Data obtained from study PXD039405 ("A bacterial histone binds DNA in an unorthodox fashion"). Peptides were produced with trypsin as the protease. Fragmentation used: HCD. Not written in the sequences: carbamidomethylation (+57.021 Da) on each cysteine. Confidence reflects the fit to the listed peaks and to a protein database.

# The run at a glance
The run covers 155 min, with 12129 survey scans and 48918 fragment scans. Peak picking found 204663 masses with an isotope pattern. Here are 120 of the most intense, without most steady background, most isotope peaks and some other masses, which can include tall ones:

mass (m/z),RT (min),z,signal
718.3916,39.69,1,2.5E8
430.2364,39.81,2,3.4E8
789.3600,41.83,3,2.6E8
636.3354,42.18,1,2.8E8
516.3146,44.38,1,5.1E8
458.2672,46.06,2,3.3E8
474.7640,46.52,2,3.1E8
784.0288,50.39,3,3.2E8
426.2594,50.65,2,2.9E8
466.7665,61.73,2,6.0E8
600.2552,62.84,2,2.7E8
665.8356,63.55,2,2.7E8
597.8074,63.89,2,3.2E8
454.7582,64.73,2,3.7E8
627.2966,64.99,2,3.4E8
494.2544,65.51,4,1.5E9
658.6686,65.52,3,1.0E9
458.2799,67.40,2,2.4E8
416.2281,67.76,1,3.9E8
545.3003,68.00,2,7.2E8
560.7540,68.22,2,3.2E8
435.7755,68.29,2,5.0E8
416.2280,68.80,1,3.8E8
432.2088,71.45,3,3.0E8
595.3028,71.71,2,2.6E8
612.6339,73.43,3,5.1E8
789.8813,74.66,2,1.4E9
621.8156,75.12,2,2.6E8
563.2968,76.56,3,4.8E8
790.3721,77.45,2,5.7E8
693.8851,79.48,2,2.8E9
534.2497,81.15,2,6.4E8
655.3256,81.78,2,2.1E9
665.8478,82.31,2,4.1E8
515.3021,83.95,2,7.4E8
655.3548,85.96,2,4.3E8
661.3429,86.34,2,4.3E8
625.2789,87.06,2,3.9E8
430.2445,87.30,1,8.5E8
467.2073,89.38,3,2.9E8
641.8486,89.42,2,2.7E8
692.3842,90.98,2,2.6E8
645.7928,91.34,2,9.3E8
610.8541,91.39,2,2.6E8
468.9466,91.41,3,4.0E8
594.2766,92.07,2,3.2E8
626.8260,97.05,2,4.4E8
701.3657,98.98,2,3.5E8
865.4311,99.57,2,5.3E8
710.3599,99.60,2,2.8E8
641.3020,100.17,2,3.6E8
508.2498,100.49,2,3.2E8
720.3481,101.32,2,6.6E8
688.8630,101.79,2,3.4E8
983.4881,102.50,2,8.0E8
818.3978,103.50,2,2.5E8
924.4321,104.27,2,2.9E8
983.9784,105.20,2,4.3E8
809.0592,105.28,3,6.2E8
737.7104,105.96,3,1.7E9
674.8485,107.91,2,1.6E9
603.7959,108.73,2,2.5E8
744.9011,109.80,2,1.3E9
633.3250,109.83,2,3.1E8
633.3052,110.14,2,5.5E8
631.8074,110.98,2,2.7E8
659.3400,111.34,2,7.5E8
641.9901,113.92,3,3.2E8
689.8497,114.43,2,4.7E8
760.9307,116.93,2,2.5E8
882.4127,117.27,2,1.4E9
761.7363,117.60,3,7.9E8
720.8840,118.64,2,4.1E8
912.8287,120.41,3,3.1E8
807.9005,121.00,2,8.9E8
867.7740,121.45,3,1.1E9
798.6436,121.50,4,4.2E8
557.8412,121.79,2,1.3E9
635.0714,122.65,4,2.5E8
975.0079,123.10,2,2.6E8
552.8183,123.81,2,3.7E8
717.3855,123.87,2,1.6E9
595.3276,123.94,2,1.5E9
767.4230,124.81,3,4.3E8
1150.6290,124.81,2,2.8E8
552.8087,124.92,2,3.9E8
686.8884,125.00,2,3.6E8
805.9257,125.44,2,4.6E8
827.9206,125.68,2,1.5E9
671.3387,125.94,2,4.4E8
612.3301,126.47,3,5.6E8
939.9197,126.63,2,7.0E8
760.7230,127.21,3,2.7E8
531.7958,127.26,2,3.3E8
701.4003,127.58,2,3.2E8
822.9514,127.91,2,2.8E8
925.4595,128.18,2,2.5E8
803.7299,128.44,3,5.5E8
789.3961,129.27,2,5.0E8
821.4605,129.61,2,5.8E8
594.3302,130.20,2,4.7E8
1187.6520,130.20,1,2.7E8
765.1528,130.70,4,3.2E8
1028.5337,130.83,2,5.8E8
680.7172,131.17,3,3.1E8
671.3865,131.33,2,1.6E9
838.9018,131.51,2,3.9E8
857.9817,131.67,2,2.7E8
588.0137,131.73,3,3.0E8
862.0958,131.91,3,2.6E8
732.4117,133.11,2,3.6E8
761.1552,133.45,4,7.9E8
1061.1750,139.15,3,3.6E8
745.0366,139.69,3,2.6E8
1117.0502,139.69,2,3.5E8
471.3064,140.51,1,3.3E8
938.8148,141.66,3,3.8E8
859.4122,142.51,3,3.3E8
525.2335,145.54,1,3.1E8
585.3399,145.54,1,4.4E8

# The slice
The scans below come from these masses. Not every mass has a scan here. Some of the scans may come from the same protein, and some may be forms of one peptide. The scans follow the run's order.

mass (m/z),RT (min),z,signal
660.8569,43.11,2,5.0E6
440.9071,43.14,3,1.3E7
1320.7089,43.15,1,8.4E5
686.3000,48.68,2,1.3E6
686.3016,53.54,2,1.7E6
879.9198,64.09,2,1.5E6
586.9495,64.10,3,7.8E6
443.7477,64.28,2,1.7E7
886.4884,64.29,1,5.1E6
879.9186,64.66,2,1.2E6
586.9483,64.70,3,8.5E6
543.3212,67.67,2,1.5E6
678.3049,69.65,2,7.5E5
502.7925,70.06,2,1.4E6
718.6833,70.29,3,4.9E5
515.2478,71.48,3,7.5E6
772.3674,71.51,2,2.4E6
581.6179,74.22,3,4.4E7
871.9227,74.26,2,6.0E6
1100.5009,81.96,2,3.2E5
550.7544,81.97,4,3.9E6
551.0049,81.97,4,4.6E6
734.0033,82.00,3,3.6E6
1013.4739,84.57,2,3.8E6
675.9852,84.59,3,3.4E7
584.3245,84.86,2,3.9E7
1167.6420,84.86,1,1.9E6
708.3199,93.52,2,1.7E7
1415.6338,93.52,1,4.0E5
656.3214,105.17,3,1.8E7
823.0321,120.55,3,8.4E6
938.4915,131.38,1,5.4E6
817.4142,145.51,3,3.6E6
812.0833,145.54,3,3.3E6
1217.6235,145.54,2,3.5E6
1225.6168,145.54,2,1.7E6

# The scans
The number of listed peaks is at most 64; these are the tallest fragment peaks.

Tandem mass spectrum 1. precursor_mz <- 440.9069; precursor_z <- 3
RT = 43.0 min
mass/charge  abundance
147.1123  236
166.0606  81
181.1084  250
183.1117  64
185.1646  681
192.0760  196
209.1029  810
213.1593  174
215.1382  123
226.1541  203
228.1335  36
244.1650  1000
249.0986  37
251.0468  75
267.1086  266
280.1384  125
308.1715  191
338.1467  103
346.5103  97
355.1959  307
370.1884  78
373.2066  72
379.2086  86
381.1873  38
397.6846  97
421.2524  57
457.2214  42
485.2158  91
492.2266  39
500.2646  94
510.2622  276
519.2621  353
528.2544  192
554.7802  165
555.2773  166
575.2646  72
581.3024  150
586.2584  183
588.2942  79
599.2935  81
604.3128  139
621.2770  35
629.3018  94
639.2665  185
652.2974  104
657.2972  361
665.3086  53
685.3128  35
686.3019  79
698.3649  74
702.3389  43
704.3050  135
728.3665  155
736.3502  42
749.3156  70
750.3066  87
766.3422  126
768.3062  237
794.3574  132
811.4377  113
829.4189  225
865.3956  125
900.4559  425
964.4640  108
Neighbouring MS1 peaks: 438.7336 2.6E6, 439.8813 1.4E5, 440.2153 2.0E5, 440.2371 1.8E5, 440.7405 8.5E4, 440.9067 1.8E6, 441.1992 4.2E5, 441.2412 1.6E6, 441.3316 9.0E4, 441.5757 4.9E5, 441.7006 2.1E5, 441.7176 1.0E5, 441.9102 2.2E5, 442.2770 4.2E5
Peptide call: IVAHATFAHEPK
Confidence in the match: high
Annotation: [(147.1123, "y1"), (181.1084, "AH-CO internal"), (185.1646, "a2"), (209.1029, "AH internal"), (213.1593, "b2"), (226.1541, "y2-H2O"), (244.1650, "y2"), (249.0986, "HE-H2O internal"), (267.1086, "HE internal"), (280.1384, "AHA internal"), (308.1715, "VAH internal"), (338.1467, "AHE internal"), (346.5103, "y9^3+"), (355.1959, "y3-H2O"), (370.1884, "y10^3+"), (373.2066, "y3"), (379.2086, "VAHA internal"), (381.1873, "AHAT internal"), (421.2524, "b4"), (457.2214, "HATF internal"), (485.2158, "FAHE internal"), (510.2622, "y4"), (519.2621, "y9^2+"), (554.7802, "y10^2+"), (555.2773, "y10^2+ isotope"), (581.3024, "y5"), (604.3128, "y11^2+"), (728.3665, "y6"), (811.4377, "b8"), (829.4189, "y7"), (900.4559, "y8")]

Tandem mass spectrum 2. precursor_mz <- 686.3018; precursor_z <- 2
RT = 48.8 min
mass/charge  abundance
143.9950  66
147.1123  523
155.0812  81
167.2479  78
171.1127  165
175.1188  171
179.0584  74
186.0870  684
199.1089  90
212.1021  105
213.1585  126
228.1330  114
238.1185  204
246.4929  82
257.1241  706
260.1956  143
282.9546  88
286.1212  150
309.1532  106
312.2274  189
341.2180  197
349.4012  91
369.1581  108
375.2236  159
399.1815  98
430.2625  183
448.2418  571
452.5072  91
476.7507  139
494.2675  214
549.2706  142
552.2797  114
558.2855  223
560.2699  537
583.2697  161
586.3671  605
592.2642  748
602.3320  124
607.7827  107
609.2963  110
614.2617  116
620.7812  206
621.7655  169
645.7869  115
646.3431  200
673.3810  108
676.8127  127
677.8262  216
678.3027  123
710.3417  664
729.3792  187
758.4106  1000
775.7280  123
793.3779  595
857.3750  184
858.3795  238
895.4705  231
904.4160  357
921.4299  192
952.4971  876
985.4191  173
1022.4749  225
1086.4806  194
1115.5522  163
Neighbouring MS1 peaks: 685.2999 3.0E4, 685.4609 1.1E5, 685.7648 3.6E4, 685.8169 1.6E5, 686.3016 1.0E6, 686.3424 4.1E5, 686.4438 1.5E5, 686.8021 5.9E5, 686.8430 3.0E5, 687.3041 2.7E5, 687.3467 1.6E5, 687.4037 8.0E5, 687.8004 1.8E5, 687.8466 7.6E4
Peptide call: MGPTQM(ox)TDSM(ox)IK
Confidence in the match: high
Annotation: [(147.1123, "y1"), (260.1956, "y2"), (286.1212, "b3"), (369.1581, "b4-H2O"), (430.2625, "y4-CH4SO"), (494.2675, "y4"), (560.2699, "y10-CH4SO^2+"), (583.2697, "y10-H2O^2+"), (592.2642, "y10^2+"), (609.2963, "y5"), (620.7812, "y11^2+"), (646.3431, "y6-CH4SO"), (710.3417, "y6"), (793.3779, "y7-CH4SO"), (857.3750, "y7"), (921.4299, "y8-CH4SO"), (985.4191, "y8"), (1086.4806, "y9")]

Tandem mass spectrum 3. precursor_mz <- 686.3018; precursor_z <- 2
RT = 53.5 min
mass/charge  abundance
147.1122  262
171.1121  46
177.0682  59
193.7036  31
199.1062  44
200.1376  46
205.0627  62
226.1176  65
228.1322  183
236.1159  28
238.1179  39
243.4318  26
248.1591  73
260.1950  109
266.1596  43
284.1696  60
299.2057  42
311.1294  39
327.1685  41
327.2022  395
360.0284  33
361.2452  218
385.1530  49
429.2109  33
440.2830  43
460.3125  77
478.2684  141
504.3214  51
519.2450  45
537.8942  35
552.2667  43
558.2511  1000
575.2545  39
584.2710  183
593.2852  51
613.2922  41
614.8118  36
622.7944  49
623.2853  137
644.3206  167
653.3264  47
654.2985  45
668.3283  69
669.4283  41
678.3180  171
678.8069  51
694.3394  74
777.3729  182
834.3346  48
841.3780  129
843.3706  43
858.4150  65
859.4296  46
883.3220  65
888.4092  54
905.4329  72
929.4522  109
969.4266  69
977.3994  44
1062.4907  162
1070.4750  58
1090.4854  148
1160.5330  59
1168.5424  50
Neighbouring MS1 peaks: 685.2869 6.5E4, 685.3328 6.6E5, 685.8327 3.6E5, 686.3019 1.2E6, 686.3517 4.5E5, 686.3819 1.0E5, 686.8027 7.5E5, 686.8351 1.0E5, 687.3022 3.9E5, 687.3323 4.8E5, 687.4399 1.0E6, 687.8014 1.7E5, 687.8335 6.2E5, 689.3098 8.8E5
Peptide call: M(ox)GPTQM(ox)TDSMIK
Confidence in the match: high
Annotation: [(147.1122, "y1"), (177.0682, "a2"), (205.0627, "b2"), (238.1179, "b3-CH4SO"), (260.1950, "y2"), (385.1530, "b4-H2O"), (478.2684, "y4"), (552.2667, "y10-CH4SO^2+"), (575.2545, "y10-H2O^2+"), (584.2710, "y10^2+"), (593.2852, "y5"), (654.2985, "precursor-CH4SO^2+"), (694.3394, "y6"), (777.3729, "y7-CH4SO"), (841.3780, "y7"), (905.4329, "y8-CH4SO"), (969.4266, "y8"), (1070.4750, "y9")]

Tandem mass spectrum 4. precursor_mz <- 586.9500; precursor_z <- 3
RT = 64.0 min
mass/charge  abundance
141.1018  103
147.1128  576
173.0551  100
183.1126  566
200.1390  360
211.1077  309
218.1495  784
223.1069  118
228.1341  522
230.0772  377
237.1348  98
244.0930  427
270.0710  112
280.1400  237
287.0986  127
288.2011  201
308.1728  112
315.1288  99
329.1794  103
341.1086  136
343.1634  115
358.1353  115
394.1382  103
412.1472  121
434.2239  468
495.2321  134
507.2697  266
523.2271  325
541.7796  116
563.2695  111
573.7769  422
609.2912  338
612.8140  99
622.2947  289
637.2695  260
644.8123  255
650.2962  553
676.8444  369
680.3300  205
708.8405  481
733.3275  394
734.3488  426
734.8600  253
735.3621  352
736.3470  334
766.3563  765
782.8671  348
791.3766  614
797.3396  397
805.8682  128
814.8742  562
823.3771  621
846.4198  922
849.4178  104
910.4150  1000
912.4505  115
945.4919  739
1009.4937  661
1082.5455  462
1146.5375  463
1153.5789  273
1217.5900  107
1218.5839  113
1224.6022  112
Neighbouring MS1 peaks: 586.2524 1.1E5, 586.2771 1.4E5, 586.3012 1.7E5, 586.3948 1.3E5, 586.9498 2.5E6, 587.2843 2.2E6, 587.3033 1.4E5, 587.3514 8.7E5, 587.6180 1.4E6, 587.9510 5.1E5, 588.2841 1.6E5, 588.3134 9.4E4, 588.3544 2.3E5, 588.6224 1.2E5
Peptide call: INDGAAAHVLM(ox)SESEAK
Confidence in the match: high
Annotation: [(147.1128, "y1"), (173.0551, "DG internal"), (200.1390, "a2"), (211.1077, "b2-NH3"), (218.1495, "y2"), (228.1341, "b2"), (230.0772, "ND internal"), (237.1348, "HV internal"), (244.0930, "DGA internal"), (280.1400, "AAH internal"), (287.0986, "NDG internal"), (308.1728, "AHV internal"), (315.1288, "DGAA internal"), (329.1794, "y3-H2O"), (343.1634, "b3"), (358.1353, "NDGA internal"), (434.2239, "y4"), (541.7796, "y10-CH4SO^2+"), (563.2695, "y5"), (573.7769, "y10^2+"), (609.2912, "y11^2+"), (612.8140, "y12-CH4SO^2+"), (644.8123, "y12^2+"), (650.2962, "y6"), (676.8444, "y14-CH4SO^2+"), (680.3300, "y13^2+"), (708.8405, "y14^2+"), (733.3275, "b8-NH3"), (766.3563, "y15^2+"), (791.3766, "y16-CH4SO^2+"), (797.3396, "y7"), (814.8742, "y16-NH3^2+"), (823.3771, "y16^2+"), (846.4198, "y8-CH4SO"), (849.4178, "b9"), (910.4150, "y8"), (945.4919, "b10-NH3"), (1009.4937, "y9"), (1082.5455, "y10-CH4SO"), (1146.5375, "y10"), (1153.5789, "y11-CH4SO"), (1217.5900, "y11"), (1218.5839, "y11 isotope")]

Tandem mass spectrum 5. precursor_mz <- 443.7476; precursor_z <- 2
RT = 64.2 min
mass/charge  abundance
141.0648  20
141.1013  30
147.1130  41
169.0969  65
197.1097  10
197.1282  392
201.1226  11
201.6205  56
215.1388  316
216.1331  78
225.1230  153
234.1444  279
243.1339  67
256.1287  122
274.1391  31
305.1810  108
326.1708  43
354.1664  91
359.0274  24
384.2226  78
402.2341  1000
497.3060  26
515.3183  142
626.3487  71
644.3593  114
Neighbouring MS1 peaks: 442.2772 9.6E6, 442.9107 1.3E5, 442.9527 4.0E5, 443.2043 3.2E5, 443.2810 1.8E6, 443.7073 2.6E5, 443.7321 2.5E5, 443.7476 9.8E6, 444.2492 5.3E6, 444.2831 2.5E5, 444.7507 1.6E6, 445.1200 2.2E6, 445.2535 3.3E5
Peptide call: ELEIPASK
Confidence in the match: high
Annotation: [(141.1013, "PA-CO internal"), (147.1130, "y1"), (169.0969, "PA internal"), (201.6205, "y4^2+"), (215.1388, "a2"), (216.1331, "y2-H2O"), (225.1230, "b2-H2O"), (234.1444, "y2"), (243.1339, "b2"), (256.1287, "PAS internal"), (305.1810, "y3"), (354.1664, "b3-H2O"), (384.2226, "y4-H2O"), (402.2341, "y4"), (497.3060, "y5-H2O"), (515.3183, "y5"), (626.3487, "y6-H2O"), (644.3593, "y6")]

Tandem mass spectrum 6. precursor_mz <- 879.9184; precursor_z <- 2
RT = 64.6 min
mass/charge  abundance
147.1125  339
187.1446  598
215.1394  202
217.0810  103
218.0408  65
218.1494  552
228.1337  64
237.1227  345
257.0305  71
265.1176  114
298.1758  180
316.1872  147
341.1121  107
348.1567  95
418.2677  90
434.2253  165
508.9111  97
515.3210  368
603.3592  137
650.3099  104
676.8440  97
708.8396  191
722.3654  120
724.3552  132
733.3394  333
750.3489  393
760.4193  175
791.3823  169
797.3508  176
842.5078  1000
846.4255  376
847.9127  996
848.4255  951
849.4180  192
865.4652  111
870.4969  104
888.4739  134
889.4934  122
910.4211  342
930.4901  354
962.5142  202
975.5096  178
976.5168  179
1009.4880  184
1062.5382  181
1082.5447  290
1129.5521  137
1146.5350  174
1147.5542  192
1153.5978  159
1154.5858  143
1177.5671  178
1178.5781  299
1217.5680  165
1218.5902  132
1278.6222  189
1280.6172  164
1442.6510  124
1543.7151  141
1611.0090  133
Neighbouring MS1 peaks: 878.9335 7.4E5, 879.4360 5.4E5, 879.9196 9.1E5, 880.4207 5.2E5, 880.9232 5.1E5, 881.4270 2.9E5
Same neutral mass as scan 4, at another charge. Recurring here: that scan's y2, y4, y6, y8, y9, y10, y11 and y14^2+.
Peptide call: INDGAAAHVLM(ox)SESEAK
Confidence in the match: high
Annotation: [(147.1125, "y1"), (218.1494, "y2"), (228.1337, "b2"), (348.1567, "LM(ox)S internal"), (434.2253, "y4"), (650.3099, "y6"), (676.8440, "y14-CH4SO^2+"), (708.8396, "y14^2+"), (733.3394, "b8-NH3"), (750.3489, "b8"), (849.4180, "b9"), (910.4211, "y8"), (962.5142, "b10"), (1009.4880, "y9"), (1082.5447, "y10-CH4SO"), (1146.5350, "y10"), (1178.5781, "b12-H2O"), (1217.5680, "y11")]
Likely co-fragmented peptide: TITYTDSSGAASSPTAVK (2+, m/z 878.93): b2 215.1394, b3 316.1872, y4 418.2677, y5 515.3210, y8 760.4193, y10 888.4739, y11 975.5096, y12 1062.5382, y13 1177.5671, y14 1278.6222

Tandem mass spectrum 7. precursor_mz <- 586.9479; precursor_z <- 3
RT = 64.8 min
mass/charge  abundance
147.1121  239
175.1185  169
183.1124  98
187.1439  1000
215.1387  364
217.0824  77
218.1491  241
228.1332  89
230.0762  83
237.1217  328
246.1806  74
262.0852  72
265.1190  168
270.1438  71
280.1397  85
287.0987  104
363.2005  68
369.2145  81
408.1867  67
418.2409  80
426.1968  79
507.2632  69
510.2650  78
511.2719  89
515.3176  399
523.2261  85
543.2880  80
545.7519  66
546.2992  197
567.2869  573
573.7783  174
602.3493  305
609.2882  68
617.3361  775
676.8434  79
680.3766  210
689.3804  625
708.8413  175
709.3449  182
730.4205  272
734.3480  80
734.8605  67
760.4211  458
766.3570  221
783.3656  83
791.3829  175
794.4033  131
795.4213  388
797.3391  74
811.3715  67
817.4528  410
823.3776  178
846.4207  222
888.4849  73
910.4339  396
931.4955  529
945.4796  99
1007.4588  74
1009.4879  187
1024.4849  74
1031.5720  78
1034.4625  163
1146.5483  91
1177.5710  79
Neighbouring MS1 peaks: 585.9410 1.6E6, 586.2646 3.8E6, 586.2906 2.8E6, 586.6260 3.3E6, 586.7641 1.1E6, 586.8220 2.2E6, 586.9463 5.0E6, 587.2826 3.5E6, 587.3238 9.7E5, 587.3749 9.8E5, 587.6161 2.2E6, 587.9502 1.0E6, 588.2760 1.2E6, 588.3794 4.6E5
Same neutral mass as scan 6, in a different charge state and at about the same time. The peaks in common include scan 6's b2, y1, y2, y8, y9, y10 and y14^2+.
Peptide call: INDGAAAHVLM(ox)SESEAK
Confidence in the match: high
Annotation: [(147.1121, "y1"), (218.1491, "y2"), (228.1332, "b2"), (573.7783, "y10^2+"), (609.2882, "y11^2+"), (676.8434, "y14-CH4SO^2+"), (708.8413, "y14^2+"), (709.3449, "y14^2+ isotope"), (766.3570, "y15^2+"), (791.3829, "y16-CH4SO^2+"), (797.3391, "y7"), (823.3776, "y16^2+"), (846.4207, "y8-CH4SO"), (910.4339, "y8"), (945.4796, "b10-NH3"), (1009.4879, "y9"), (1146.5483, "y10")]
Likely co-fragmented peptide: TITYTDSSGAASSPTAVK (3+, m/z 586.29): b2 215.1387, y2 246.1806, y5 515.3176, y6 602.3493, y7 689.3804, y8 760.4211, y10 888.4849, y13 1177.5710

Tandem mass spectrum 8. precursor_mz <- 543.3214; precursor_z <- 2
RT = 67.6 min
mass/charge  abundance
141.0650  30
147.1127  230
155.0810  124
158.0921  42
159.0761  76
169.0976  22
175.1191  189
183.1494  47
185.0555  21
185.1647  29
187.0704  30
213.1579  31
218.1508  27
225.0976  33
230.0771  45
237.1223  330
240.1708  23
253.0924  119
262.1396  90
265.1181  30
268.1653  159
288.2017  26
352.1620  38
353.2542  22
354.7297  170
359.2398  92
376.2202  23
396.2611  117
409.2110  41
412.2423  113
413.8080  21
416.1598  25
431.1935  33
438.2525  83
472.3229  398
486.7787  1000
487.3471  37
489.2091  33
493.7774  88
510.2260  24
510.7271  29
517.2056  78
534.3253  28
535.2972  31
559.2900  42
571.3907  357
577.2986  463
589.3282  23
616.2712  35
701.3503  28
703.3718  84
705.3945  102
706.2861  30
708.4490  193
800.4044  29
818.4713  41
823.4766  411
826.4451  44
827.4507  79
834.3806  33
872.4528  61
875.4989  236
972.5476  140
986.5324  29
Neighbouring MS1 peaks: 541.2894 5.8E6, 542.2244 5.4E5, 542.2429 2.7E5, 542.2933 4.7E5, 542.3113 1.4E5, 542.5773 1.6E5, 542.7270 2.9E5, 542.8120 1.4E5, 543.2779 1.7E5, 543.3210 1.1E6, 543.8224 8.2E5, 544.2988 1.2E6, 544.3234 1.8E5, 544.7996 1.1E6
Peptide call: IPGLKPAFDK
Confidence in the match: high
Annotation: [(147.1127, "y1"), (155.0810, "PG internal"), (169.0976, "PA internal"), (183.1494, "a2"), (240.1708, "a3"), (262.1396, "y2"), (268.1653, "b3"), (396.2611, "PGLK internal"), (409.2110, "y3"), (431.1935, "PAFD internal"), (438.2525, "y8^2+"), (486.7787, "y9^2+"), (559.2900, "y5-H2O"), (577.2986, "y5"), (705.3945, "y6"), (818.4713, "y7"), (875.4989, "y8"), (972.5476, "y9")]
Likely co-fragmented peptide: TYDHVLALR (2+, m/z 544.30): y1 175.1191, b2 265.1181, y2 288.2017, y3 359.2398, y4 472.3229, b4 517.2056, y5 571.3907, b5 616.2712, y6 708.4490, y7 823.4766

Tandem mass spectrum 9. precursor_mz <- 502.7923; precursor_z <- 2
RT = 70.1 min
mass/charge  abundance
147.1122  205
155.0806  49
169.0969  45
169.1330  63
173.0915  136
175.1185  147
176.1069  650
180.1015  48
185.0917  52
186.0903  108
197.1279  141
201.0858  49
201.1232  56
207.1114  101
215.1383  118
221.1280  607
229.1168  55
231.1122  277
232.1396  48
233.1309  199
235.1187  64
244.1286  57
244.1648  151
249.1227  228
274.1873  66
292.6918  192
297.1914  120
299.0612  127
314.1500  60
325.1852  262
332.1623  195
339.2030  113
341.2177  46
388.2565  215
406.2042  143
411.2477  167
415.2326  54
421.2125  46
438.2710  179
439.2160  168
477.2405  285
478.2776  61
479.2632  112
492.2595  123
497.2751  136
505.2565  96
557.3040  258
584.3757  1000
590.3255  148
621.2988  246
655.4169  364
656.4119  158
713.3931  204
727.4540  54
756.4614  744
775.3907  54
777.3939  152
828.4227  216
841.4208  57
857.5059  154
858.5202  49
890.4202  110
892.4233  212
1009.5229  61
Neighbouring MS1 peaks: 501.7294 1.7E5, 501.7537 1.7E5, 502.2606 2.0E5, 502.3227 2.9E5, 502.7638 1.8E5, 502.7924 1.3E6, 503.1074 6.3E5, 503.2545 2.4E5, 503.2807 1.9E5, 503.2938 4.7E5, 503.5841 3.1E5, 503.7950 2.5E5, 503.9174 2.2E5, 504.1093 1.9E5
Peptide call: FTTAPVGAIK
Confidence in the match: high
Annotation: [(147.1122, "y1"), (155.0806, "TA-H2O internal"), (169.0969, "AP internal"), (169.1330, "PV-CO internal"), (173.0915, "TA internal"), (197.1279, "PV internal"), (221.1280, "a2"), (231.1122, "b2-H2O"), (244.1648, "y5^2+"), (249.1227, "b2"), (292.6918, "y6^2+"), (325.1852, "APVG internal"), (332.1623, "b3-H2O"), (341.2177, "VGAI internal"), (388.2565, "y4"), (421.2125, "b4"), (438.2710, "PVGAI internal"), (584.3757, "y6"), (655.4169, "y7"), (756.4614, "y8"), (857.5059, "y9")]

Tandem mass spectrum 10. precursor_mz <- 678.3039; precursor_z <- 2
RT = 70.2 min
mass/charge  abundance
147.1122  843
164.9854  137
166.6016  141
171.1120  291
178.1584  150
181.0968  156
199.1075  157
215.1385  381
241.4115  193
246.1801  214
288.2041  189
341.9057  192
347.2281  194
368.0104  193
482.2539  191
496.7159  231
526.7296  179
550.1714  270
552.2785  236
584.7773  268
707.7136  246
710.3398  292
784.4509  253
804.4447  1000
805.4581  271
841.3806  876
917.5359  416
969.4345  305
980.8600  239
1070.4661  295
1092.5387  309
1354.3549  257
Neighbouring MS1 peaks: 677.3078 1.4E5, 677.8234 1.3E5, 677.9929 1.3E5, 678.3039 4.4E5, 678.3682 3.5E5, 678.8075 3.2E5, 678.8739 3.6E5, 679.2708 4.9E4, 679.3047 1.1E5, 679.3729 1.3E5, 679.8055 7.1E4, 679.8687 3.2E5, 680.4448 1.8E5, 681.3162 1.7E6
Compared with scan 2, the neutral mass is about 16.00 Da lighter. The peaks in common include that scan's y1 and y6. Shifted by that mass: scan 2's y7 to 841.3806, y8 to 969.4345, y9 to 1070.4661.
Peptide call: MGPTQMTDSM(ox)IK
Confidence in the match: fairly high
Annotation: [(147.1122, "y1"), (710.3398, "y6"), (841.3806, "y7"), (969.4345, "y8"), (1070.4661, "y9")]

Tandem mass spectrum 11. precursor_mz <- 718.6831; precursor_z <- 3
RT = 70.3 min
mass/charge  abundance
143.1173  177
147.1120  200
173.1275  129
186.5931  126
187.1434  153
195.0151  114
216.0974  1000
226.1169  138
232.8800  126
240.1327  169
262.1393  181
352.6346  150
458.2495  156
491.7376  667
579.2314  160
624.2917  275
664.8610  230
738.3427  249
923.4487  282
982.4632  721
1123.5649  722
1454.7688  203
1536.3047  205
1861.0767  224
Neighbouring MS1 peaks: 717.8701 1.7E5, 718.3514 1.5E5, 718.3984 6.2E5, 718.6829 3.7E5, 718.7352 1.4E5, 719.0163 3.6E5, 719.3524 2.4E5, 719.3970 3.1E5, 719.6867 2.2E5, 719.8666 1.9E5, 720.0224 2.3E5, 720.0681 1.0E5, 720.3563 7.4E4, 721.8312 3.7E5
Peptide call: KGAVTVDKDEEPFNTNFDK
Confidence in the match: fairly high
Annotation: [(147.1120, "y1"), (240.1327, "b3-NH3"), (262.1393, "y2"), (491.7376, "y8^2+"), (624.2917, "y5"), (738.3427, "y6"), (982.4632, "y8")]

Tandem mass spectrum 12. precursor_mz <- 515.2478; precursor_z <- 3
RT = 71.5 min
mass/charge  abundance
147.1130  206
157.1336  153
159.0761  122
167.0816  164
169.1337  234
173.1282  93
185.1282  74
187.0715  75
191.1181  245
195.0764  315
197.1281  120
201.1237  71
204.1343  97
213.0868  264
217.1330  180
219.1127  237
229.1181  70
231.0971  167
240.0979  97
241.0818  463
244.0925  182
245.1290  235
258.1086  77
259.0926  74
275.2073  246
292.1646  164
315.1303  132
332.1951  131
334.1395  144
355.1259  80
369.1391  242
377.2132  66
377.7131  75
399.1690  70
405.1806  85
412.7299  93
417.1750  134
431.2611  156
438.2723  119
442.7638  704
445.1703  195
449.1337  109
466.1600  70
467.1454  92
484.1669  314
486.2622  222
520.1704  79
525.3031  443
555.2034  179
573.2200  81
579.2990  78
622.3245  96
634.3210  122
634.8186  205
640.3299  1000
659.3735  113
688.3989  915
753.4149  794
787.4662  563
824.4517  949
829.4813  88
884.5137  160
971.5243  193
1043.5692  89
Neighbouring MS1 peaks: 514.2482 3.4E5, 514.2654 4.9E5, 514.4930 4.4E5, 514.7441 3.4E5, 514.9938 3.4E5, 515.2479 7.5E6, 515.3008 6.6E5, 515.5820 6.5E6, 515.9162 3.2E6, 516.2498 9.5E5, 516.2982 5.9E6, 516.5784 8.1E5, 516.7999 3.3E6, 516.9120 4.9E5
Peptide call: EEQDAFAIDSYKK
Confidence in the match: high
Annotation: [(147.1130, "y1"), (157.1336, "AI-CO internal"), (159.0761, "DA-CO internal"), (185.1282, "AI internal"), (187.0715, "DA internal"), (191.1181, "AF-CO internal"), (201.1237, "ID-CO internal"), (219.1127, "AF internal"), (229.1181, "ID internal"), (231.0971, "a2"), (240.0979, "EQ-H2O internal"), (241.0818, "b2-H2O"), (244.0925, "QD internal"), (258.1086, "EQ internal"), (259.0926, "b2"), (275.2073, "y2"), (292.1646, "YK internal"), (315.1303, "QDA internal"), (332.1951, "FAI internal"), (334.1395, "DAF internal"), (369.1391, "b3-H2O"), (377.2132, "y6^2+"), (405.1806, "DAFA internal"), (412.7299, "y7^2+"), (438.2723, "y3"), (484.1669, "b4-H2O"), (486.2622, "y8^2+"), (525.3031, "y4"), (555.2034, "b5-H2O"), (573.2200, "b5"), (579.2990, "y10^2+"), (622.3245, "y5-H2O"), (634.3210, "y11-H2O^2+"), (634.8186, "y11-NH3^2+"), (640.3299, "y5"), (753.4149, "y6"), (824.4517, "y7"), (971.5243, "y8")]

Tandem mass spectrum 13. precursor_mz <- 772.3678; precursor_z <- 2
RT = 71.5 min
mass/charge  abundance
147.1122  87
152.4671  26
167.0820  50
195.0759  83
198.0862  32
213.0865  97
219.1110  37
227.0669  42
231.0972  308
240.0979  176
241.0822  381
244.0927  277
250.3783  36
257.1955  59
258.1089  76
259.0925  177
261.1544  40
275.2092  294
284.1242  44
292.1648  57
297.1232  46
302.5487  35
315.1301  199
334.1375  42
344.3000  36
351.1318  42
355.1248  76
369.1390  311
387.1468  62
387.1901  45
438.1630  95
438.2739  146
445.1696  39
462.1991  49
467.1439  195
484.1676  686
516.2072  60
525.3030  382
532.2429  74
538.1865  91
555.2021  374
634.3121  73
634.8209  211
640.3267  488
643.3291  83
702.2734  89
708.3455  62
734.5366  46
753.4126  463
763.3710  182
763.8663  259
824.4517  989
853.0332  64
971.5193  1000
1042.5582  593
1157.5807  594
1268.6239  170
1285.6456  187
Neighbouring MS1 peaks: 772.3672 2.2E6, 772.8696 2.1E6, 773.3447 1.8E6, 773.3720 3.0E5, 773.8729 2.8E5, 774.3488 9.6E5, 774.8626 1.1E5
Same neutral mass as scan 12, at another charge and at about the same time. Shared peaks include that scan's y1, y2, y3, y4, y5, y6, y7 and y8.
Peptide call: EEQDAFAIDSYKK
Confidence in the match: high
Annotation: [(147.1122, "y1"), (219.1110, "AF internal"), (231.0972, "a2"), (240.0979, "EQ-H2O internal"), (241.0822, "b2-H2O"), (244.0927, "QD internal"), (257.1955, "y2-H2O"), (258.1089, "EQ internal"), (259.0925, "b2"), (275.2092, "y2"), (292.1648, "YK internal"), (315.1301, "QDA internal"), (334.1375, "DAF internal"), (369.1390, "b3-H2O"), (387.1468, "b3"), (387.1901, "AIDS internal"), (438.2739, "y3"), (462.1991, "QDAF internal"), (484.1676, "b4-H2O"), (525.3030, "y4"), (555.2021, "b5-H2O"), (634.3121, "y11-H2O^2+"), (634.8209, "y11-NH3^2+"), (640.3267, "y5"), (643.3291, "y11^2+"), (702.2734, "b6-H2O"), (753.4126, "y6"), (763.3710, "precursor-H2O^2+"), (763.8663, "precursor-NH3^2+"), (824.4517, "y7"), (971.5193, "y8"), (1042.5582, "y9"), (1157.5807, "y10"), (1268.6239, "y11-NH3"), (1285.6456, "y11")]

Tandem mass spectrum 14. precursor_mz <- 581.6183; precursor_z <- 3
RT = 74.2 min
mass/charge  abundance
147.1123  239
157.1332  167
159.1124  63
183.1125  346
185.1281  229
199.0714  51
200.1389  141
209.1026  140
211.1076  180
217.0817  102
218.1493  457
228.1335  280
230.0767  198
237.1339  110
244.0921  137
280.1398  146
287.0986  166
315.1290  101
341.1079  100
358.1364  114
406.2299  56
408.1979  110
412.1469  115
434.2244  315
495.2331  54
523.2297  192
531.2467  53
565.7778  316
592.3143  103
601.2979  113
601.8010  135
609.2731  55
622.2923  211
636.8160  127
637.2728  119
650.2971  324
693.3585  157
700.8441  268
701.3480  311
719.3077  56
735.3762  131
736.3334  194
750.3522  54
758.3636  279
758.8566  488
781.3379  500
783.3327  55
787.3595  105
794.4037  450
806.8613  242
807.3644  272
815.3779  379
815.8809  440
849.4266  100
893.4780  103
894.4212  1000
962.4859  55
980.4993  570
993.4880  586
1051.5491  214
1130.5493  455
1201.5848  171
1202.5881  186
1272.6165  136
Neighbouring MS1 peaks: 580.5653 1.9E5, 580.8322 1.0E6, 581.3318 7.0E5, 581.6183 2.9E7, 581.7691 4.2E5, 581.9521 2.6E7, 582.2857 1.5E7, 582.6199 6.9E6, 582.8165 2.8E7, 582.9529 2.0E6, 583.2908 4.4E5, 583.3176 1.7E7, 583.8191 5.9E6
Against scan 7, this peptide measures about 15.99 Da lighter. Recurring here: that scan's b2, y1 and y2. Shifted by that mass, divided by the ion's charge: that scan's y7 to 781.3379, y9 to 993.4880, y10 to 1130.5493, y10^2+ to 565.7778, y11^2+ to 601.2979.
Peptide call: INDGAAAHVLMSESEAK
Confidence in the match: high
Annotation: [(147.1123, "y1"), (199.0714, "SE-H2O internal"), (200.1389, "a2"), (209.1026, "y4-NH3^2+"), (211.1076, "b2-NH3"), (217.0817, "SE internal"), (218.1493, "y2"), (228.1335, "b2"), (230.0767, "ND internal"), (237.1339, "HV internal"), (244.0921, "DGA internal"), (280.1398, "AAH internal"), (287.0986, "NDG internal"), (315.1290, "DGAA internal"), (358.1364, "NDGA internal"), (434.2244, "y4"), (565.7778, "y10^2+"), (601.2979, "y11^2+"), (601.8010, "y11^2+ isotope"), (636.8160, "y12^2+"), (650.2971, "y6"), (700.8441, "y14^2+"), (701.3480, "y14^2+ isotope"), (750.3522, "b8"), (758.3636, "y15^2+"), (781.3379, "y7"), (806.8613, "y16-NH3^2+"), (807.3644, "y16-NH3^2+ isotope"), (815.3779, "y16^2+"), (815.8809, "y16^2+ isotope"), (849.4266, "b9"), (894.4212, "y8"), (993.4880, "y9"), (1130.5493, "y10"), (1201.5848, "y11"), (1202.5881, "y11 isotope"), (1272.6165, "y12")]

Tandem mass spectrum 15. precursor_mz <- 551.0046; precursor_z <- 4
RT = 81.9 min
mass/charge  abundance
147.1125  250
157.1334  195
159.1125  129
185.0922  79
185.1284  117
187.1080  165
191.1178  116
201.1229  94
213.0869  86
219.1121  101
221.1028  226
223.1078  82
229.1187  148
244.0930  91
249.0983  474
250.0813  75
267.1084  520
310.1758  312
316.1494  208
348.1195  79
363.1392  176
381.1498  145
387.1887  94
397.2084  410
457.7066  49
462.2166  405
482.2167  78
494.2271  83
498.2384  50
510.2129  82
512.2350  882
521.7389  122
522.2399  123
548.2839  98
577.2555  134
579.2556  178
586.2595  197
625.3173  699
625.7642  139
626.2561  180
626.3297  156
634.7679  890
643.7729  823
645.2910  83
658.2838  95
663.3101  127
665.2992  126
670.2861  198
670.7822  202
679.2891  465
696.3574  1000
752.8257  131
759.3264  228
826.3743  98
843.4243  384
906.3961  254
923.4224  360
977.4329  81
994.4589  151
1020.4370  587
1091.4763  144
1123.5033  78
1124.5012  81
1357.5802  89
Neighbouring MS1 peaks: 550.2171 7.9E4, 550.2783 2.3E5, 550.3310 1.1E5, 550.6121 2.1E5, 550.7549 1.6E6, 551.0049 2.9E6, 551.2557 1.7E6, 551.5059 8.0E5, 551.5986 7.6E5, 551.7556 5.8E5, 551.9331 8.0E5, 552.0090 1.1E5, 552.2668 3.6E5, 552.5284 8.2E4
Peptide call: EHNFTREEQDAFAIDSYK picked at isotope +1
Confidence in the match: high
Annotation: [(147.1125, "y1"), (157.1334, "AI-CO internal"), (185.1284, "AI internal"), (191.1178, "AF-CO internal"), (201.1229, "ID-CO internal"), (219.1121, "AF internal"), (229.1187, "ID internal"), (244.0930, "QD internal"), (249.0983, "b2-H2O"), (267.1084, "b2"), (310.1758, "y2"), (316.1494, "IDS internal"), (363.1392, "b3-H2O"), (381.1498, "b3"), (387.1887, "AIDS internal"), (397.2084, "y3"), (457.7066, "b7^2+"), (494.2271, "y4-H2O"), (510.2129, "b4-H2O"), (512.2350, "y4"), (577.2555, "b9-H2O^2+"), (586.2595, "b9^2+"), (625.3173, "y5"), (634.7679, "b10-H2O^2+"), (643.7729, "b10^2+"), (670.2861, "b11-H2O^2+"), (670.7822, "b11-NH3^2+"), (679.2891, "b11^2+"), (696.3574, "y6"), (752.8257, "b12^2+"), (843.4243, "y7"), (1357.5802, "b11")]

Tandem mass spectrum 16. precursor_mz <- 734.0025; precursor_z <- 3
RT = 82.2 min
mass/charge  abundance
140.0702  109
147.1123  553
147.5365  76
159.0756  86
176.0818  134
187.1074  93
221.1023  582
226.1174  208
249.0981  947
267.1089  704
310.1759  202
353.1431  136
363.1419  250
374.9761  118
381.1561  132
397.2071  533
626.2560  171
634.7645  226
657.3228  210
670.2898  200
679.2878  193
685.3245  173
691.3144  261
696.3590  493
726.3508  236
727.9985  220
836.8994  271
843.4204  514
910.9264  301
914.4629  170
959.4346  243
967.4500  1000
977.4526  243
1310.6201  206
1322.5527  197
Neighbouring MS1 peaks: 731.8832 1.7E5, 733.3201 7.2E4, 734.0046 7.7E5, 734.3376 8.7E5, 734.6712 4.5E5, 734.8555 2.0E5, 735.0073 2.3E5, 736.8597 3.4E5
Peptide call: EHNFTREEQDAFAIDSYK
Confidence in the match: high
Annotation: [(147.1123, "y1"), (249.0981, "b2-H2O"), (267.1089, "b2"), (310.1759, "y2"), (363.1419, "b3-H2O"), (381.1561, "b3"), (397.2071, "y3"), (634.7645, "b10-H2O^2+"), (670.2898, "b11-H2O^2+"), (679.2878, "b11^2+"), (696.3590, "y6"), (727.9985, "precursor-H2O^3+"), (836.8994, "y14^2+"), (843.4204, "y7"), (914.4629, "y8"), (967.4500, "y16^2+")]

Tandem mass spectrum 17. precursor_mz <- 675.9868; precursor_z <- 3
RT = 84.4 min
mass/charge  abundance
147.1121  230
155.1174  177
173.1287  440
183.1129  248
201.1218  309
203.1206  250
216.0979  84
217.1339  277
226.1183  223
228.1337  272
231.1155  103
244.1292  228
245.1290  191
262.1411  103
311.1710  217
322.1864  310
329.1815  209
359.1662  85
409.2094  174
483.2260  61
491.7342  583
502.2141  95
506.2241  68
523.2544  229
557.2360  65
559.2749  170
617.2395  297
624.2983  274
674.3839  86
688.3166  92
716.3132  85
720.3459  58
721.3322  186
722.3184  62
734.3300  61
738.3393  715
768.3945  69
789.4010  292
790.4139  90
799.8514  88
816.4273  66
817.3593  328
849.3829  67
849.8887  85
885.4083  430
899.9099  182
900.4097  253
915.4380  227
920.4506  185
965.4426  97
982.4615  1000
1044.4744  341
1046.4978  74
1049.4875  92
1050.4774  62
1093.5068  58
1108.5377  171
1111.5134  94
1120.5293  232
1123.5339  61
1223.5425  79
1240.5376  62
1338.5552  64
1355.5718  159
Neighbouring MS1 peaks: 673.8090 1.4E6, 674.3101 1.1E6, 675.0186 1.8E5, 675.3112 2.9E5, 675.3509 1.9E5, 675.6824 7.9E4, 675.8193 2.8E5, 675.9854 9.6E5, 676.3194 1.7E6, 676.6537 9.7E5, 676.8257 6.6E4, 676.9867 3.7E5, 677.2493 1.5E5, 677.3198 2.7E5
Compared with scan 11, this peptide measures about 128.09 Da lighter. The peaks in common include scan 11's y1, y2, y5, y6, y8 and y8^2+.
Peptide call: GAVTVDKDEEPFNTNFDK
Confidence in the match: high
Annotation: [(147.1121, "y1"), (173.1287, "VT-CO internal"), (183.1129, "VT-H2O internal"), (201.1218, "VT internal"), (216.0979, "NT internal"), (217.1339, "PF-CO internal"), (228.1337, "b3"), (244.1292, "y2-H2O"), (245.1290, "PF internal"), (262.1411, "y2"), (311.1710, "b4-H2O"), (329.1815, "b4"), (409.2094, "y3"), (483.2260, "y8-NH3^2+"), (491.7342, "y8^2+"), (502.2141, "KDEE internal"), (506.2241, "y4-NH3"), (523.2544, "y4"), (624.2983, "y5"), (721.3322, "PFNTNF internal"), (738.3393, "y6"), (768.3945, "b8-H2O"), (799.8514, "y13^2+"), (849.3829, "y14^2+"), (849.8887, "y14^2+ isotope"), (885.4083, "y7"), (899.9099, "y15^2+"), (900.4097, "y15^2+ isotope"), (915.4380, "b9"), (965.4426, "y8-NH3"), (982.4615, "y8"), (1044.4744, "b10"), (1111.5134, "y9"), (1123.5339, "b11-H2O"), (1240.5376, "y10"), (1338.5552, "y11-NH3"), (1355.5718, "y11")]

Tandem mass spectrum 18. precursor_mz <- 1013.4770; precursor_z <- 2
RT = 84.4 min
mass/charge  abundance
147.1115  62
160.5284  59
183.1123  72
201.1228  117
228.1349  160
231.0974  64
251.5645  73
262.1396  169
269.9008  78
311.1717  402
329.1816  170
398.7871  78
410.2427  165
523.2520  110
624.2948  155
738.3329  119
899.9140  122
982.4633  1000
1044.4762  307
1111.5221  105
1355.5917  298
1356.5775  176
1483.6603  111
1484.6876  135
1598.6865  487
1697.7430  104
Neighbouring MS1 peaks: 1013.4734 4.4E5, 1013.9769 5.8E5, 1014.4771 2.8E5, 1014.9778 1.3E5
Same neutral mass as scan 17, at another charge and at about the same time. The peaks in common include scan 17's y2, y4, y5, y6, y8, y9, y11 and y15^2+.
Peptide call: GAVTVDKDEEPFNTNFDK
Confidence in the match: high
Annotation: [(147.1115, "y1"), (183.1123, "VT-H2O internal"), (201.1228, "VT internal"), (228.1349, "b3"), (262.1396, "y2"), (311.1717, "b4-H2O"), (329.1816, "b4"), (410.2427, "b5-H2O"), (523.2520, "y4"), (624.2948, "y5"), (738.3329, "y6"), (899.9140, "y15^2+"), (982.4633, "y8"), (1044.4762, "b10"), (1111.5221, "y9"), (1355.5917, "y11"), (1483.6603, "y12"), (1598.6865, "y13"), (1697.7430, "y14")]

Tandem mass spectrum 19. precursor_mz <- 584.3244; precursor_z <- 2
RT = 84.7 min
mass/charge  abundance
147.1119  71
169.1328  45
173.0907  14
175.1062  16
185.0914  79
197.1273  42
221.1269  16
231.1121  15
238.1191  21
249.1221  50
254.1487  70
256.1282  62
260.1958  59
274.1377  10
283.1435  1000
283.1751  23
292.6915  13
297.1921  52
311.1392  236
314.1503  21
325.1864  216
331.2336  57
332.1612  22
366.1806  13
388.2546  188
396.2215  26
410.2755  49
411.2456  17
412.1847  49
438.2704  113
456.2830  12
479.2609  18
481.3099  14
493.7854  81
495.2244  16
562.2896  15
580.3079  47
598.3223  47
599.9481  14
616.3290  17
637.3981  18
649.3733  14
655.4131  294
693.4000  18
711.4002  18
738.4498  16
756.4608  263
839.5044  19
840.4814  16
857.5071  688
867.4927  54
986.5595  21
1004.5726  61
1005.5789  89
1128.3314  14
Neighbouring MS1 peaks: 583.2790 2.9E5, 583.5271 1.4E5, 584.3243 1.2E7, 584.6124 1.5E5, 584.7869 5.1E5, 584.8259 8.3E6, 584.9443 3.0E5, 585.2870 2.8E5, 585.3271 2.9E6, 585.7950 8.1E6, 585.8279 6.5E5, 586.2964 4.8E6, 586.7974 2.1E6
Compared with scan 9, the neutral mass is about 163.06 Da heavier. Shared peaks include scan 9's y1, y4, y6^2+, y7, y8 and y9. Moved by the same mass: that scan's b2 to 412.1847 (b3 here).
Peptide call: YFTTAPVGAIK
Confidence in the match: high
Annotation: [(147.1119, "y1"), (169.1328, "PV-CO internal"), (173.0907, "TA internal"), (197.1273, "PV internal"), (221.1269, "FT-CO internal"), (231.1121, "FT-H2O internal"), (249.1221, "FT internal"), (254.1487, "PVG internal"), (256.1282, "TTA-H2O internal"), (260.1958, "y2"), (274.1377, "TTA internal"), (283.1435, "a2"), (292.6915, "y6^2+"), (311.1392, "b2"), (325.1864, "APVG internal"), (331.2336, "y3"), (388.2546, "y4"), (412.1847, "b3"), (438.2704, "PVGAI internal"), (493.7854, "y10-H2O^2+"), (495.2244, "b4-H2O"), (655.4131, "y7"), (738.4498, "y8-H2O"), (756.4608, "y8"), (839.5044, "y9-H2O"), (840.4814, "y9-NH3"), (857.5071, "y9"), (986.5595, "y10-H2O"), (1004.5726, "y10")]

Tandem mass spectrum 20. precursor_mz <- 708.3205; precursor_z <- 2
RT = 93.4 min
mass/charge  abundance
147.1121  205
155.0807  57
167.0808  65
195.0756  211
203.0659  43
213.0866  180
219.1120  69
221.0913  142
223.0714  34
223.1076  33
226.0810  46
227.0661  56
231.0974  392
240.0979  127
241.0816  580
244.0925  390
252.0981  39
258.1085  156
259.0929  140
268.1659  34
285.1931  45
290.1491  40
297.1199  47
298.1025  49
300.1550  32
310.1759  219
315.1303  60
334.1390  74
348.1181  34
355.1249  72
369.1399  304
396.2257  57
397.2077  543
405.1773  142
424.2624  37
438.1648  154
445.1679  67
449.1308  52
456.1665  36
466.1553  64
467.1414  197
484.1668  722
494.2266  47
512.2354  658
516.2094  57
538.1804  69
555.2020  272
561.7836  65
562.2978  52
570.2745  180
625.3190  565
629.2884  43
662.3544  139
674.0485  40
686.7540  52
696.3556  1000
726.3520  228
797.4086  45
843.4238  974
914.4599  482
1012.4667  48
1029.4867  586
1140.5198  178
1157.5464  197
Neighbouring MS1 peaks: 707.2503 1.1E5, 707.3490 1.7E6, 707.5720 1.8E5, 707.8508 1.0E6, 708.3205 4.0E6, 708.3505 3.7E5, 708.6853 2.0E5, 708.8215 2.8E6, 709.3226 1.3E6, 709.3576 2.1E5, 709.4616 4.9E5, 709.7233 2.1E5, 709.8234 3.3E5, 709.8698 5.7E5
Relative to scan 13, the neutral mass is about 128.09 Da lighter. The peaks in common include scan 13's b2 and y1. Shifted by that mass: that scan's y3 to 310.1759 (y2 here), y4 to 397.2077 (y3 here), y5 to 512.2354 (y4 here), y6 to 625.3190 (y5 here), y7 to 696.3556 (y6 here).
Peptide call: EEQDAFAIDSYK
Confidence in the match: high
Annotation: [(147.1121, "y1"), (203.0659, "DS internal"), (219.1120, "AF internal"), (231.0974, "a2"), (240.0979, "EQ-H2O internal"), (241.0816, "b2-H2O"), (244.0925, "QD internal"), (258.1085, "EQ internal"), (259.0929, "b2"), (290.1491, "AFA internal"), (300.1550, "AID internal"), (310.1759, "y2"), (315.1303, "QDA internal"), (334.1390, "DAF internal"), (369.1399, "b3-H2O"), (397.2077, "y3"), (405.1773, "DAFA internal"), (484.1668, "b4-H2O"), (494.2266, "y4-H2O"), (512.2354, "y4"), (555.2020, "b5-H2O"), (570.2745, "y10-H2O^2+"), (625.3190, "y5"), (696.3556, "y6"), (843.4238, "y7"), (914.4599, "y8"), (1012.4667, "y9-NH3"), (1029.4867, "y9"), (1140.5198, "y10-NH3"), (1157.5464, "y10")]

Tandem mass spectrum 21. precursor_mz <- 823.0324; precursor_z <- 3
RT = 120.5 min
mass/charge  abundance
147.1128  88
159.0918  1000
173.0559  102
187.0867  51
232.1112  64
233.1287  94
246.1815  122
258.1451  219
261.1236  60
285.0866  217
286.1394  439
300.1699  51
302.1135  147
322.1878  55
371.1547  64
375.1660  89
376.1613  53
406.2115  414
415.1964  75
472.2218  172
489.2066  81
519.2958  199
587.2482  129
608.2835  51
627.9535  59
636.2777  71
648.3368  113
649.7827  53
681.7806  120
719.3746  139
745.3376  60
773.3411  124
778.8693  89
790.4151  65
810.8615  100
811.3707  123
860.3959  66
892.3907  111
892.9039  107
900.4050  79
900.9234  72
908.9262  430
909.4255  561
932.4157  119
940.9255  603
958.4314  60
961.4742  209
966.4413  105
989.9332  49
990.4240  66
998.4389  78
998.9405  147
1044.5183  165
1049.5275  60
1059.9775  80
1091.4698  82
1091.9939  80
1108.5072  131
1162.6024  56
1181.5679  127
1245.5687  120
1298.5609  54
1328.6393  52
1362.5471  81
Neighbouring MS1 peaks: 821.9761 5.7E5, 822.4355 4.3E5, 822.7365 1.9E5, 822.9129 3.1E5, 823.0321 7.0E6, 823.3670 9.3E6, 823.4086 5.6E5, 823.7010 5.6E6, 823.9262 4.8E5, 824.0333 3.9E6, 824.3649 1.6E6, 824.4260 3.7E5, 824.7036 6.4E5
Peptide call: DGLWDPYNNFHM(ox)GNAAEICVK
Confidence in the match: high
Annotation: [(147.1128, "y1"), (159.0918, "W immonium"), (173.0559, "b2"), (233.1287, "PY-CO internal"), (246.1815, "y2"), (258.1451, "a3"), (261.1236, "PY internal"), (286.1394, "b3"), (300.1699, "LW internal"), (302.1135, "WD internal"), (375.1660, "PYN internal"), (376.1613, "NNF internal"), (406.2115, "y3"), (415.1964, "LWD internal"), (472.2218, "b4"), (489.2066, "PYNN internal"), (519.2958, "y4"), (587.2482, "b5"), (636.2777, "PYNNF internal"), (648.3368, "y5"), (719.3746, "y6"), (745.3376, "y13-NH3^2+"), (773.3411, "PYNNFH internal"), (778.8693, "y14-CH4SO^2+"), (790.4151, "y7"), (810.8615, "y14^2+"), (860.3959, "y15-CH4SO^2+"), (892.3907, "y15^2+"), (908.9262, "y16-CH4SO^2+"), (909.4255, "y16-CH4SO^2+ isotope"), (932.4157, "y16-NH3^2+"), (940.9255, "y16^2+"), (961.4742, "y9"), (966.4413, "y17-CH4SO^2+"), (989.9332, "y17-NH3^2+"), (998.4389, "y17^2+"), (998.9405, "y17^2+ isotope"), (1044.5183, "y10-CH4SO"), (1091.4698, "y18^2+"), (1108.5072, "y10"), (1181.5679, "y11-CH4SO"), (1245.5687, "y11"), (1328.6393, "y12-CH4SO")]

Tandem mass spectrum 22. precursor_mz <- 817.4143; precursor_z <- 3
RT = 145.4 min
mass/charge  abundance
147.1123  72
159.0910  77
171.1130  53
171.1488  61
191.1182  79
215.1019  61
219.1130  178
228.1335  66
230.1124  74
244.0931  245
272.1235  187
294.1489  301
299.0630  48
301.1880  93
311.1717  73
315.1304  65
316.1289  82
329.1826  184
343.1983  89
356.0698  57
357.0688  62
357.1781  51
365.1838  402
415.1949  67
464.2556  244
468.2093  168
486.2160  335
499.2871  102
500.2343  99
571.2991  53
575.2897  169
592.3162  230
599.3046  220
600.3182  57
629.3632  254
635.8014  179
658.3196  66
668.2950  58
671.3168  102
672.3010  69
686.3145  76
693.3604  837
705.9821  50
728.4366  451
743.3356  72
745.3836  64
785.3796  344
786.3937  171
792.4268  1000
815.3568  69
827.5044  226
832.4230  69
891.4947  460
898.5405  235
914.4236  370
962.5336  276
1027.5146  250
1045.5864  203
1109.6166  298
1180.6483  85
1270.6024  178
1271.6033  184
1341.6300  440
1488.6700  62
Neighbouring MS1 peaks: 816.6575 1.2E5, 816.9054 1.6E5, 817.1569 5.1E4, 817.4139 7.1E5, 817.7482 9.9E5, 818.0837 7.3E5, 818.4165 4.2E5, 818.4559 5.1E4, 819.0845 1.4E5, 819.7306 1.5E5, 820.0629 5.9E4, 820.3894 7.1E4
Peptide call: VGDVDLWEINEAFAVVTQVAM(ox)K
Confidence in the match: high
Annotation: [(147.1123, "y1"), (159.0910, "W immonium"), (171.1130, "AV internal"), (191.1182, "AF-CO internal"), (215.1019, "DV internal"), (219.1130, "AF internal"), (228.1335, "IN internal"), (230.1124, "TQ internal"), (244.0931, "NE internal"), (272.1235, "b3"), (294.1489, "y2"), (301.1880, "y3-CH4SO"), (311.1717, "VTQ-H2O internal"), (315.1304, "NEA internal"), (316.1289, "WE internal"), (329.1826, "VTQ internal"), (357.1781, "EIN internal"), (365.1838, "y3"), (415.1949, "DLW internal"), (464.2556, "y4"), (468.2093, "b5-H2O"), (486.2160, "b5"), (575.2897, "y5-NH3"), (592.3162, "y5"), (599.3046, "b6"), (629.3632, "y6-CH4SO"), (693.3604, "y6"), (785.3796, "b7"), (792.4268, "y7"), (891.4947, "y8"), (898.5405, "y9-CH4SO"), (914.4236, "b8"), (962.5336, "y9"), (1027.5146, "b9"), (1109.6166, "y10"), (1180.6483, "y11"), (1270.6024, "b11"), (1271.6033, "b11 isotope"), (1341.6300, "b12")]

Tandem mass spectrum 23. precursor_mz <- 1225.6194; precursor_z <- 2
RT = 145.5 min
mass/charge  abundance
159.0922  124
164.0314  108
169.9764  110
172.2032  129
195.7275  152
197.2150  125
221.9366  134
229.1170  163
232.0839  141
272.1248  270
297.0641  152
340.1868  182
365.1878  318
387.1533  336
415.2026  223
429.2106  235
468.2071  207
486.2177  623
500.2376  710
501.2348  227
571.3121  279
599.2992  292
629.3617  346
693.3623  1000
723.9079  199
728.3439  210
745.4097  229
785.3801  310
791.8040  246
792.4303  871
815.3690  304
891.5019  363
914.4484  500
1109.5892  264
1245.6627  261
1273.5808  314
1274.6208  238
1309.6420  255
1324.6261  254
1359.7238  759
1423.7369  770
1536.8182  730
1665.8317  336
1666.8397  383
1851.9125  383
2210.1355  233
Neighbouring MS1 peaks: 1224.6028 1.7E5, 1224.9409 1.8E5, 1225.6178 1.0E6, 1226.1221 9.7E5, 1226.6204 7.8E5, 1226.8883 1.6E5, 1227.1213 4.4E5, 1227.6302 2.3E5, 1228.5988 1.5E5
The same neutral mass as scan 22, at another charge and at about the same time. Recurring here: that scan's b3, b5, b6, b7, y3, y6, y7 and y8.
Peptide call: VGDVDLWEINEAFAVVTQVAM(ox)K
Confidence in the match: high
Annotation: [(159.0922, "W immonium"), (229.1170, "DL internal"), (272.1248, "b3"), (365.1878, "y3"), (387.1533, "GDVD internal"), (468.2071, "b5-H2O"), (486.2177, "b5"), (571.3121, "a6"), (599.2992, "b6"), (629.3617, "y6-CH4SO"), (693.3623, "y6"), (785.3801, "b7"), (792.4303, "y7"), (891.5019, "y8"), (1109.5892, "y10"), (1324.6261, "b12-NH3"), (1359.7238, "y13-CH4SO"), (1423.7369, "y13"), (1536.8182, "y14"), (1665.8317, "y15"), (1666.8397, "y15 isotope"), (1851.9125, "y16")]

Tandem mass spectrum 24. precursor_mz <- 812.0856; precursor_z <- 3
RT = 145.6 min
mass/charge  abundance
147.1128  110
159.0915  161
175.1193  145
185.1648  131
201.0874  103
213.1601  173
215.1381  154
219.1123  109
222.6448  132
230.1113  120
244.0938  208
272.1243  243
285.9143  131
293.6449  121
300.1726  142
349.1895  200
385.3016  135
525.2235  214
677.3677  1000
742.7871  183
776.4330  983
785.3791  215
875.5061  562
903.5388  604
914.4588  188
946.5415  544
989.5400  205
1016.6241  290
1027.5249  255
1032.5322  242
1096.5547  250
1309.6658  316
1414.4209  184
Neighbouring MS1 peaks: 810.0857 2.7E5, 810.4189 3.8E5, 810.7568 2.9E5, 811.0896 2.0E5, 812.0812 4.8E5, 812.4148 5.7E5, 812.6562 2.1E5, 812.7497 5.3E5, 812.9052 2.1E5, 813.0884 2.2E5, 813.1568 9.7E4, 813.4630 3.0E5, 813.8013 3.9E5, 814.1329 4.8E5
Against scan 22, the neutral mass is about 15.99 Da lighter. Recurring here: scan 22's b3, b7, b9 and y1. Moved by the same mass: that scan's y3 to 349.1895, y6 to 677.3677, y7 to 776.4330, y8 to 875.5061, y9 to 946.5415.
Peptide call: VGDVDLWEINEAFAVVTQVAMK
Confidence in the match: fairly high
Annotation: [(147.1128, "y1"), (159.0915, "W immonium"), (201.0874, "EA internal"), (219.1123, "AF internal"), (244.0938, "NE internal"), (272.1243, "b3"), (300.1726, "LW internal"), (349.1895, "y3"), (677.3677, "y6"), (776.4330, "y7"), (785.3791, "b7"), (875.5061, "y8"), (946.5415, "y9"), (1027.5249, "b9"), (1032.5322, "y18^2+")]

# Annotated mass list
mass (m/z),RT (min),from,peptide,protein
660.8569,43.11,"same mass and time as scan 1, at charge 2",IVAHATFAHEPK,Probable acetyl-CoA acetyltransferase (Q6MLB9)
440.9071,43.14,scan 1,IVAHATFAHEPK,Probable acetyl-CoA acetyltransferase (Q6MLB9)
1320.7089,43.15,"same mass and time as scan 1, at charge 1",IVAHATFAHEPK,Probable acetyl-CoA acetyltransferase (Q6MLB9)
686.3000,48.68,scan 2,MGPTQM(ox)TDSM(ox)IK,Probable acetyl-CoA acetyltransferase (Q6MLB9)
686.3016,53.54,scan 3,M(ox)GPTQM(ox)TDSMIK,Probable acetyl-CoA acetyltransferase (Q6MLB9)
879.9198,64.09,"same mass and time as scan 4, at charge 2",INDGAAAHVLM(ox)SESEAK,Probable acetyl-CoA acetyltransferase (Q6MLB9)
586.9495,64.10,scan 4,INDGAAAHVLM(ox)SESEAK,Probable acetyl-CoA acetyltransferase (Q6MLB9)
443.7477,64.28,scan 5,ELEIPASK,Probable acetyl-CoA acetyltransferase (Q6MLB9)
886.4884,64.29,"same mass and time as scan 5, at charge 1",ELEIPASK,Probable acetyl-CoA acetyltransferase (Q6MLB9)
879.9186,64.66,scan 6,INDGAAAHVLM(ox)SESEAK,Probable acetyl-CoA acetyltransferase (Q6MLB9)
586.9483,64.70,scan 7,INDGAAAHVLM(ox)SESEAK,Probable acetyl-CoA acetyltransferase (Q6MLB9)
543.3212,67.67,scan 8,IPGLKPAFDK,Probable acetyl-CoA acetyltransferase (Q6MLB9)
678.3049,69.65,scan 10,MGPTQMTDSM(ox)IK,Probable acetyl-CoA acetyltransferase (Q6MLB9)
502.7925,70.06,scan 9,FTTAPVGAIK,Probable acetyl-CoA acetyltransferase (Q6MLB9)
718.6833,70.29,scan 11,KGAVTVDKDEEPFNTNFDK,Probable acetyl-CoA acetyltransferase (Q6MLB9)
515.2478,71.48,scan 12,EEQDAFAIDSYKK,Probable acetyl-CoA acetyltransferase (Q6MLB9)
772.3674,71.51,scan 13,EEQDAFAIDSYKK,Probable acetyl-CoA acetyltransferase (Q6MLB9)
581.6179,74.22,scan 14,INDGAAAHVLMSESEAK,Probable acetyl-CoA acetyltransferase (Q6MLB9)
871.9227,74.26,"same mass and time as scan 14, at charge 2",INDGAAAHVLMSESEAK,Probable acetyl-CoA acetyltransferase (Q6MLB9)
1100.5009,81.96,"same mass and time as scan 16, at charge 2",EHNFTREEQDAFAIDSYK,Probable acetyl-CoA acetyltransferase (Q6MLB9)
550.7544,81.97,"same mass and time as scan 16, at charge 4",EHNFTREEQDAFAIDSYK,Probable acetyl-CoA acetyltransferase (Q6MLB9)
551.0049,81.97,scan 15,EHNFTREEQDAFAIDSYK picked at isotope +1,Probable acetyl-CoA acetyltransferase (Q6MLB9)
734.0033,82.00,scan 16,EHNFTREEQDAFAIDSYK,Probable acetyl-CoA acetyltransferase (Q6MLB9)
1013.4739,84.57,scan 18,GAVTVDKDEEPFNTNFDK,Probable acetyl-CoA acetyltransferase (Q6MLB9)
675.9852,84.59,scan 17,GAVTVDKDEEPFNTNFDK,Probable acetyl-CoA acetyltransferase (Q6MLB9)
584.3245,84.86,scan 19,YFTTAPVGAIK,Probable acetyl-CoA acetyltransferase (Q6MLB9)
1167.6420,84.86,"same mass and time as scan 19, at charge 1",YFTTAPVGAIK,Probable acetyl-CoA acetyltransferase (Q6MLB9)
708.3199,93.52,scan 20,EEQDAFAIDSYK,Probable acetyl-CoA acetyltransferase (Q6MLB9)
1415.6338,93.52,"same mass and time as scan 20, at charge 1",EEQDAFAIDSYK,Probable acetyl-CoA acetyltransferase (Q6MLB9)
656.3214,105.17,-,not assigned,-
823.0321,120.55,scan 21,DGLWDPYNNFHM(ox)GNAAEICVK,Probable acetyl-CoA acetyltransferase (Q6MLB9)
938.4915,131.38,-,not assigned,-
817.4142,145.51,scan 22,VGDVDLWEINEAFAVVTQVAM(ox)K,Probable acetyl-CoA acetyltransferase (Q6MLB9)
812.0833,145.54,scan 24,VGDVDLWEINEAFAVVTQVAMK,Probable acetyl-CoA acetyltransferase (Q6MLB9)
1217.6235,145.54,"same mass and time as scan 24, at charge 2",VGDVDLWEINEAFAVVTQVAMK,Probable acetyl-CoA acetyltransferase (Q6MLB9)
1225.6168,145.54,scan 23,VGDVDLWEINEAFAVVTQVAM(ox)K,Probable acetyl-CoA acetyltransferase (Q6MLB9)

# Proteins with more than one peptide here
- Scans 1, 2, 3, 4, 5, 6, 7, 8, 9, 10, 11, 12, 13, 14, 15, 16, 17, 18, 19, 20, 21, 22, 23 and 24: 14 peptides of Probable acetyl-CoA acetyltransferase (Bd2095, Q6MLB9). These scans cover residues 134-185, 208-236, 248-264, 274-296 and 306-335 of its 391 residues.